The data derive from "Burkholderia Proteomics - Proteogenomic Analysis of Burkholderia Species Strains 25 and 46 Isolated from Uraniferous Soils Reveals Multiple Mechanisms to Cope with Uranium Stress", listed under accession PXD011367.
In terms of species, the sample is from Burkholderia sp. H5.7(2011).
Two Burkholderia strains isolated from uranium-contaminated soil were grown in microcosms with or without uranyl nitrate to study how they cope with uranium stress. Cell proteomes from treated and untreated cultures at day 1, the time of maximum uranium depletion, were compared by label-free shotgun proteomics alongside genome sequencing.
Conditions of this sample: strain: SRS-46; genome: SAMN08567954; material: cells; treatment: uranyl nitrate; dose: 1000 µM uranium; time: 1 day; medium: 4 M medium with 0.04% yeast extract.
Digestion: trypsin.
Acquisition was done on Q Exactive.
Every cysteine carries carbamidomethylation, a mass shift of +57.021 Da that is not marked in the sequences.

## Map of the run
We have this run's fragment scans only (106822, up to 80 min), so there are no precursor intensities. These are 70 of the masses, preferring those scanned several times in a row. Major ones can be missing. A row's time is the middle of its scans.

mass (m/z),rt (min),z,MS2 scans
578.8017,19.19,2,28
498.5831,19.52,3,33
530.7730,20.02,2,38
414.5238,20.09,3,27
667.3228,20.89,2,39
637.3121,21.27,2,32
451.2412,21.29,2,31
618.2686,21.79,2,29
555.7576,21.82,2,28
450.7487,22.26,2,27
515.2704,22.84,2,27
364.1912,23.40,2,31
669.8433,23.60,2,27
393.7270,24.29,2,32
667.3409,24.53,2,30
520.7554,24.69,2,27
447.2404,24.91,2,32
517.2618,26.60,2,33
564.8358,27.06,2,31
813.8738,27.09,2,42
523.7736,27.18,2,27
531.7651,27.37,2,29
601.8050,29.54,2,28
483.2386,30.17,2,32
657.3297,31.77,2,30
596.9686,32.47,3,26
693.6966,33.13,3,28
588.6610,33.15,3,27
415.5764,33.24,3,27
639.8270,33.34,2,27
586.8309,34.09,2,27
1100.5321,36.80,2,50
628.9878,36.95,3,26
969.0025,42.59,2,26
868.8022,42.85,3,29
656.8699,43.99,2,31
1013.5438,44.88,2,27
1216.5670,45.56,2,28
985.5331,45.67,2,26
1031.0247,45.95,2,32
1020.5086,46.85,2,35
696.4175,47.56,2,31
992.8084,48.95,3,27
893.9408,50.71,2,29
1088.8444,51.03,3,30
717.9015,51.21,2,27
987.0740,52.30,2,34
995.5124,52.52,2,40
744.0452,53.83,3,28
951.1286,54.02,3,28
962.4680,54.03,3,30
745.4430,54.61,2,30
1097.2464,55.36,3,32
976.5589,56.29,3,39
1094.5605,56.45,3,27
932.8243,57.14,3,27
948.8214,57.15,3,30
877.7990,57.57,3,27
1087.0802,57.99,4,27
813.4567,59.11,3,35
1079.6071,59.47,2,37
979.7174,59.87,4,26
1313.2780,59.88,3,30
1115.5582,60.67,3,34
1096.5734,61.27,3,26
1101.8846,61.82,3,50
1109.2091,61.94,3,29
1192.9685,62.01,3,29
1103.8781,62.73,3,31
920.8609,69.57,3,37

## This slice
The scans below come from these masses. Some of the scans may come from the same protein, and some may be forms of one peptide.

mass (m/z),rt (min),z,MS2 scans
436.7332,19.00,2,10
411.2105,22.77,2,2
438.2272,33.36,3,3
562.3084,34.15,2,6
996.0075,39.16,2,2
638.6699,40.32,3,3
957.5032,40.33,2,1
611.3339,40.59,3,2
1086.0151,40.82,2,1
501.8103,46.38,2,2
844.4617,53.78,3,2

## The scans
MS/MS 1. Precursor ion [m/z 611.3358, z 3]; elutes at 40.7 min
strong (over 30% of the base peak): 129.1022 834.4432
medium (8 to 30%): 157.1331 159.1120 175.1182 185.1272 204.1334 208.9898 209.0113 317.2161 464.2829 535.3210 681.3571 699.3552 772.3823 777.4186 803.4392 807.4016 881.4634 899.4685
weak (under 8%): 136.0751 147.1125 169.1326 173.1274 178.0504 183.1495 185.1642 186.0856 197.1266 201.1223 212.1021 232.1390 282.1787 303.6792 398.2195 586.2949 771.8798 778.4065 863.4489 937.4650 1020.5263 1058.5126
Interpreted peaks: y1-H2O (129.1022) | y1 (147.1125) | int. IA-CO (157.1331) | y3^2 (159.1120) | int. SL-CO (173.1274) | int. IA (185.1272) | int. GQ (186.0856) | int. SL (201.1223) | y2 (204.1334) | int. PIA (282.1787) | y3 (317.2161) | b8-NH3^2 (398.2195) | y4 (464.2829) | y5 (535.3210) | b7-H2O (681.3571) | b7 (699.3552) | y8 (777.4186) | y9 (834.4432) | b9-H2O (881.4634) | b9 (899.4685)
Peptide call: DSKPIASLSVGGGQAFIGK (prob. 99%)

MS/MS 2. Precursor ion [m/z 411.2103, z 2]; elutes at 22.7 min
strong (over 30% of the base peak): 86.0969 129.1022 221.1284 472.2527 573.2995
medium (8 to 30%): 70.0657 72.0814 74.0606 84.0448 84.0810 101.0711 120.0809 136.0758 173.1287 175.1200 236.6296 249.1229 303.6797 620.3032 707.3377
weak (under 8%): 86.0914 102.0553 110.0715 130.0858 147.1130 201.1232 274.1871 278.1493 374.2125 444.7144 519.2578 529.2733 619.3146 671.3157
Interpreted peaks: imm(P) (70.0657) | a1 (74.0606) | imm(E-H2O) (84.0448) | imm(E) (102.0553) | imm(F) (120.0809) | y1 (175.1200) | a2 (221.1284) | y4^2 (236.6296) | b2 (249.1229) | y5-H2O^2 (278.1493) | y4 (472.2527) | y5 (573.2995)
Peptide call: TFTPAER (prob. 85%)

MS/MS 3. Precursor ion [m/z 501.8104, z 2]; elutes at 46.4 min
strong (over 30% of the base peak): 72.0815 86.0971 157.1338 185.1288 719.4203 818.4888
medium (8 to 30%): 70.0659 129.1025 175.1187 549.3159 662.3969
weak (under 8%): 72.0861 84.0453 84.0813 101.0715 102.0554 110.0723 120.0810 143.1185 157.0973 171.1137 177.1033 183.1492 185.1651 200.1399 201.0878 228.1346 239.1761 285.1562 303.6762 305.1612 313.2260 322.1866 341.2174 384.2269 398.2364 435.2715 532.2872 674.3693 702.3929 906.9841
Interpreted peaks: imm(V) (72.0815) | imm(L/I) (86.0971) | imm(F) (120.0810) | int. VG-CO (129.1025) | int. GL-CO (143.1185) | int. VG (157.0973) | a2 (157.1338) | int. GL (171.1137) | y1 (175.1187) | b2 (185.1288) | int. LN-CO (200.1399) | int. LN (228.1346) | int. GLN (285.1562) | y2-NH3 (305.1612) | a4 (313.2260) | y2 (322.1866) | b4 (341.2174) | int. VGLN (384.2269) | y3 (435.2715) | y4-NH3 (532.2872) | y4 (549.3159) | y5 (662.3969) | y6-NH3 (702.3929) | y6 (719.4203) | y7 (818.4888)
Peptide call: ALVGLNLFR (prob. 99%)

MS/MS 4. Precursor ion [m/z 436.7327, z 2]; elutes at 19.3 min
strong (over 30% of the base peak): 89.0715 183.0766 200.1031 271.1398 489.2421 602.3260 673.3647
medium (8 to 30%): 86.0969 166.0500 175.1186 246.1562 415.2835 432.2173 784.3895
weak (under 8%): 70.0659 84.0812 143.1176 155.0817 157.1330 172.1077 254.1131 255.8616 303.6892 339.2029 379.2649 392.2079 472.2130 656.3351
Interpreted peaks: none made
Peptide call: unknown

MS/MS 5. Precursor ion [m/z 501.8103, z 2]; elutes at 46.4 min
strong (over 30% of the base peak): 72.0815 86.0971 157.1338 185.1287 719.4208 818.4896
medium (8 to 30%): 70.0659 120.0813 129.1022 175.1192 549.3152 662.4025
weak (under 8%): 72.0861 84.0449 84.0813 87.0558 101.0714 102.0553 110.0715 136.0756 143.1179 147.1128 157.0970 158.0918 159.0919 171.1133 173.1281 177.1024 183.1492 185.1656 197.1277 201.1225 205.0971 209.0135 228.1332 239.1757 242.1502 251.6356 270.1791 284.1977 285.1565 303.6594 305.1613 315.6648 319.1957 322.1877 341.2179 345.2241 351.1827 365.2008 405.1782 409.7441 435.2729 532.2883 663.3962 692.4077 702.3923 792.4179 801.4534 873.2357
Same precursor as scan 3 and at about the same time. The peaks in common include scan 3's b4, y1, y2, y3, y4, y5, y6 and y7.
Interpreted peaks: imm(V) (72.0815) | imm(L/I) (86.0971) | imm(N) (87.0558) | imm(F) (120.0813) | int. VG-CO (129.1022) | int. GL-CO (143.1179) | int. VG (157.0970) | a2 (157.1338) | y1-NH3 (158.0918) | int. GL (171.1133) | y1 (175.1192) | b2 (185.1287) | int. LN (228.1332) | int. LVG (270.1791) | b3 (284.1977) | int. GLN (285.1565) | y2-NH3 (305.1613) | y2 (322.1877) | b4 (341.2179) | y7^2 (409.7441) | y3 (435.2729) | y4-NH3 (532.2883) | y4 (549.3152) | y5 (662.4025) | y6-NH3 (702.3923) | y6 (719.4208) | y7 (818.4896)
Peptide call: ALVGLNLFR (prob. 99%)

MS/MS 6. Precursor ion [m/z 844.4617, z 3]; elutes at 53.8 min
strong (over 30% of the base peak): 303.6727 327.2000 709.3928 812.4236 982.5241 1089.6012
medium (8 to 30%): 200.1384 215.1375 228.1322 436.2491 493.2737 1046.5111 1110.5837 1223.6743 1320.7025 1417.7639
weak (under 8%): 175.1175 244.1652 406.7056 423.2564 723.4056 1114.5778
Interpreted peaks: y1 (175.1175) | a2 (200.1384) | b2 (228.1322) | b3 (327.2000) | b4-NH3 (423.2564) | int. PPLQ (436.2491) | int. PPLQG (493.2737) | y12^2 (709.3928) | y6 (812.4236) | y8 (982.5241) | y9 (1110.5837) | b10 (1114.5778) | y10 (1223.6743) | y12 (1417.7639)
Peptide call: QVVIVDQAFNPPLQGIPYTYIR (prob. 90%)

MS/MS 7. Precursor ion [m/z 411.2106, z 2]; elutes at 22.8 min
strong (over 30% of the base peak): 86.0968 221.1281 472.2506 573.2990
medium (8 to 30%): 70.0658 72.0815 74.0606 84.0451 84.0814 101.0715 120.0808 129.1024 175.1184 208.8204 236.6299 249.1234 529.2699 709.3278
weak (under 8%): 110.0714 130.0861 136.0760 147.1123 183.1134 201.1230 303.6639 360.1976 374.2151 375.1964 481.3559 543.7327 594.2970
Same precursor as scan 2 and at about the same time. Shared peaks include scan 2's b2, y1, y4, y4^2 and y5.
Interpreted peaks: imm(P) (70.0658) | a1 (74.0606) | imm(E-H2O) (84.0451) | imm(F) (120.0808) | y1 (175.1184) | a2 (221.1281) | y4^2 (236.6299) | b2 (249.1234) | y3 (375.1964) | y4 (472.2506) | y5 (573.2990)
Peptide call: TFTPAER (prob. 95%)

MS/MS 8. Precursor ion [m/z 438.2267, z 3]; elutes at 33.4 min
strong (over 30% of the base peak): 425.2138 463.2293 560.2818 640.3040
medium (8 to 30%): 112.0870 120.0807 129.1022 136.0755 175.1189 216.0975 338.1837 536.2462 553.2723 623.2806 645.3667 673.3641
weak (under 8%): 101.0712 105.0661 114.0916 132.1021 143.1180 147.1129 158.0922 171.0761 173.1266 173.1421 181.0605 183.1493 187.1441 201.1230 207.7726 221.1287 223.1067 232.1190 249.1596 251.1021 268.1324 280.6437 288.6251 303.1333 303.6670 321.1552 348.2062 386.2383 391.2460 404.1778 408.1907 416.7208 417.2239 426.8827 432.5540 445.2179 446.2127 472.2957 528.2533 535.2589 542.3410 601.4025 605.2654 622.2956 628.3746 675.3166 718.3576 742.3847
Interpreted peaks: none made
Peptide call: unassigned

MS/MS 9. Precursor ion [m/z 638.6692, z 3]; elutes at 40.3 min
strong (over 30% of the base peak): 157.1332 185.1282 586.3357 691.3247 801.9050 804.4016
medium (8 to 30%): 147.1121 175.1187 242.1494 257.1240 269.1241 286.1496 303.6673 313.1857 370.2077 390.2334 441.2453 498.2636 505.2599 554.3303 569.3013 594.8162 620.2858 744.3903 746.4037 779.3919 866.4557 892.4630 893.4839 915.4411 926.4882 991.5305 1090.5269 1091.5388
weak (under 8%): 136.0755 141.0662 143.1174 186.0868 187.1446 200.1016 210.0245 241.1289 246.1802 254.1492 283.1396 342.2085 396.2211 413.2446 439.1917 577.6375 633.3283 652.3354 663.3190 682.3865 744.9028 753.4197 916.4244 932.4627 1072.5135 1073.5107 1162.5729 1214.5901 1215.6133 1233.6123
Interpreted peaks: y1 (147.1121) | a2 (157.1332) | b2 (185.1282) | int. AGG (186.0868) | int. QA (200.1016) | int. LQ (242.1494) | y2 (246.1802) | int. AGGA (257.1240) | b4 (313.1857) | b5 (370.2077) | y4 (390.2334) | b6 (441.2453) | y5 (505.2599) | b7 (554.3303) | y6 (620.2858) | b8 (682.3865) | y7 (691.3247) | b9 (753.4197) | y8 (804.4016) | y9-NH3 (915.4411) | y9 (932.4627) | y11-H2O (1072.5135) | y11-NH3 (1073.5107) | y11 (1090.5269) | y11 13C (1091.5388) | y13-H2O (1214.5901)
Peptide call: ALAGGALQAAGTQIADDGSVK (prob. 99%)

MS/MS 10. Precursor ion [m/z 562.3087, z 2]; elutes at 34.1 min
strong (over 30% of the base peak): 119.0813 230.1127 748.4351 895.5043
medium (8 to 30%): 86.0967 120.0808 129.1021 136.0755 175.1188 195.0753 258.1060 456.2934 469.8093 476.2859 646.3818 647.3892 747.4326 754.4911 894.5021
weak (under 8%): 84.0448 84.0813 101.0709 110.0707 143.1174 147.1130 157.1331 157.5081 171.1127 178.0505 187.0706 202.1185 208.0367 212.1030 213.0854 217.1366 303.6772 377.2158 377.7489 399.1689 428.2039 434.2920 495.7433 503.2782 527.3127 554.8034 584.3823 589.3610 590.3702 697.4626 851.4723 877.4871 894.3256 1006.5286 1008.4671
Interpreted peaks: imm(Q-NH3) (84.0448) | imm(L/I) (86.0967) | imm(Q) (101.0709) | imm(F) (120.0808) | y1 (175.1188) | a2 (202.1185) | b2-H2O (212.1030) | b2-NH3 (213.0854) | b2 (230.1127) | y3 (377.2158) | y4 (476.2859) | y9-NH3^2 (503.2782) | y5 (589.3610) | y6 (646.3818) | y7 (747.4326) | y8-NH3 (877.4871) | y8 (894.5021)
Peptide call: TQFTGLVTTR (prob. 99%)

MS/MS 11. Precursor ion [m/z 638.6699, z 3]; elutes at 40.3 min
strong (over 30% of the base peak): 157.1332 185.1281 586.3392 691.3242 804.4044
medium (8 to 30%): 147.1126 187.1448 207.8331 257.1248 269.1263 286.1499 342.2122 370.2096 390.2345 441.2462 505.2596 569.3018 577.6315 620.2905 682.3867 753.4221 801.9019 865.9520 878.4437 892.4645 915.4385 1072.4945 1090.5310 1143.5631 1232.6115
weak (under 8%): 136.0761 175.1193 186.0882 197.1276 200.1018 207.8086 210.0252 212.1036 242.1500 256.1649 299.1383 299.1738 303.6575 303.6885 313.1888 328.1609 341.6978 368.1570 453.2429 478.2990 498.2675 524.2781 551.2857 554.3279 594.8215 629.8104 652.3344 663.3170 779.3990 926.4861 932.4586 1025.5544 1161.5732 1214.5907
Same precursor as scan 9 and at about the same time. The peaks in common include that scan's y1, y4, y5, y6, y7, y8, y9 and y11.
Interpreted peaks: y1 (147.1126) | a2 (157.1332) | b2 (185.1281) | int. AGG (186.0882) | int. QA (200.1018) | int. LQ (242.1500) | b3 (256.1649) | int. AGGA (257.1248) | b4 (313.1888) | int. QAAG (328.1609) | a5 (342.2122) | b5 (370.2096) | y4 (390.2345) | b6 (441.2462) | y5 (505.2596) | b7 (554.3279) | y6 (620.2905) | b8 (682.3867) | y7 (691.3242) | b9 (753.4221) | y8 (804.4044) | y9-NH3 (915.4385) | y9 (932.4586) | y11 (1090.5310) | y12-H2O (1143.5631) | y12 (1161.5732) | y13-H2O (1214.5907) | y13 (1232.6115)
Peptide call: ALAGGALQAAGTQIADDGSVK (prob. 99%)

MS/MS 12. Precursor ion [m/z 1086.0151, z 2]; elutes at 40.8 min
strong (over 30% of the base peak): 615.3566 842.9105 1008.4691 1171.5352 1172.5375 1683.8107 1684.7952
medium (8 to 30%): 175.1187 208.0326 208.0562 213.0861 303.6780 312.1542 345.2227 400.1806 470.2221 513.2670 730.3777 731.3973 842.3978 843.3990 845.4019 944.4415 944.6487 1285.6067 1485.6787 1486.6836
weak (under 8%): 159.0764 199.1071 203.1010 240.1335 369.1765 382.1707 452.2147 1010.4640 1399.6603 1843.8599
Interpreted peaks: int. GT (159.0764) | y1 (175.1187) | int. TP (199.1071) | a2 (203.1010) | b2-H2O (213.0861) | b3-H2O (312.1542) | y3 (345.2227) | b4-H2O (369.1765) | int. PTSN (400.1806) | b5-H2O (470.2221) | int. PTSNL (513.2670) | y6 (615.3566) | y7 (730.3777) | y15^2 (842.3978) | y8 (845.4019) | y9 (1008.4691) | y10 (1171.5352) | y10 13C (1172.5375) | y13 (1485.6787) | y15 (1683.8107)
Peptide call: ETVGTPTSNLYYDDGNVGIR (prob. 90%)

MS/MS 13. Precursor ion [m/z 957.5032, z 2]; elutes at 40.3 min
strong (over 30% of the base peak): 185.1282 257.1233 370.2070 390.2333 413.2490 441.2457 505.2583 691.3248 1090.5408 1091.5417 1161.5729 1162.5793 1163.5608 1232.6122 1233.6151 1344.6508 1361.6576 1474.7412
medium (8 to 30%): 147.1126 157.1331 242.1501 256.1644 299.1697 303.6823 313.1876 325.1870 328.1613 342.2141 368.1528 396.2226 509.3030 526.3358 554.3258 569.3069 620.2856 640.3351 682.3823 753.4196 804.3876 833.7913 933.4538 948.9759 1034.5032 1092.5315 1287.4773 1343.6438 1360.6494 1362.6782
Same neutral mass as scan 11, at another charge and at about the same time. The peaks in common include scan 11's y1, y4, y5, y6, y7, y11, y12 and y13.
Interpreted peaks: y1 (147.1126) | a2 (157.1331) | b2 (185.1282) | int. LQ (242.1501) | b3 (256.1644) | int. AGGA (257.1233) | int. LAGG (299.1697) | b4 (313.1876) | int. QAAG (328.1613) | a5 (342.2141) | b5 (370.2070) | y4 (390.2333) | a6 (413.2490) | b6 (441.2457) | y5 (505.2583) | a7 (526.3358) | b7 (554.3258) | y6 (620.2856) | b8 (682.3823) | y7 (691.3248) | b9 (753.4196) | p-NH3^2 (948.9759) | y11 (1090.5408) | y12 (1161.5729) | y13 (1232.6122) | y14-NH3 (1343.6438) | y14 (1360.6494)
Peptide call: ALAGGALQAAGTQIADDGSVK (prob. 99%)

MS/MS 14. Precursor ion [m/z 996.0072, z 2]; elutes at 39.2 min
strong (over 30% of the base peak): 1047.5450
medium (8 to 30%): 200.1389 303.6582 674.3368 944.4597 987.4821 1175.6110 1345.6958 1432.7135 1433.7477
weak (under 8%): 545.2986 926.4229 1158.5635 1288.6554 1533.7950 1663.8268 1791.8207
Interpreted peaks: b2 (200.1389) | y5 (545.2986) | y6 (674.3368) | b9 (944.4597) | p-NH3^2 (987.4821) | y9 (1047.5450) | y10-NH3 (1158.5635) | y10 (1175.6110) | y12 (1345.6958) | y13 (1432.7135) | y14 (1533.7950)
Peptide call: AKEETSGLQPYLEVEAAR (prob. 90%)

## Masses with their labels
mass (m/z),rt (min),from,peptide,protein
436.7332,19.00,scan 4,unassigned,-
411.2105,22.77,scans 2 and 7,TFTPAER,Uncharacterized protein (A0A119M6G8)
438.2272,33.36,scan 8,unassigned,-
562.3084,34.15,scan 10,TQFTGLVTTR,Uncharacterized protein (A0A119M6G8)
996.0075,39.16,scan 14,AKEETSGLQPYLEVEAAR,Uncharacterized protein (A0A119M6G8)
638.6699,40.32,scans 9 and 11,ALAGGALQAAGTQIADDGSVK,a variant or close relative of Uncharacterized protein (A0A119M6G8)
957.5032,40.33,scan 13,ALAGGALQAAGTQIADDGSVK,a variant or close relative of Uncharacterized protein (A0A119M6G8)
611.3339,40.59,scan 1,DSKPIASLSVGGGQAFIGK,Uncharacterized protein (A0A119M6G8)
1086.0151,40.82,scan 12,ETVGTPTSNLYYDDGNVGIR,Uncharacterized protein (A0A119M6G8)
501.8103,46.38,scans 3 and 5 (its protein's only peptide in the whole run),ALVGLNLFR,DUF2889 domain-containing protein (A0AA88Z7F2) (rests on one peptide)
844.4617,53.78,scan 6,QVVIVDQAFNPPLQGIPYTYIR,Uncharacterized protein (A0A119M6G8)

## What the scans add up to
- Scans 1, 2, 6, 7, 9, 10, 11, 12, 13 and 14: 7 peptides of Uncharacterized protein (WL73_27920, A0A119M6G8, Burkholderia ubonensis) or of its close relatives.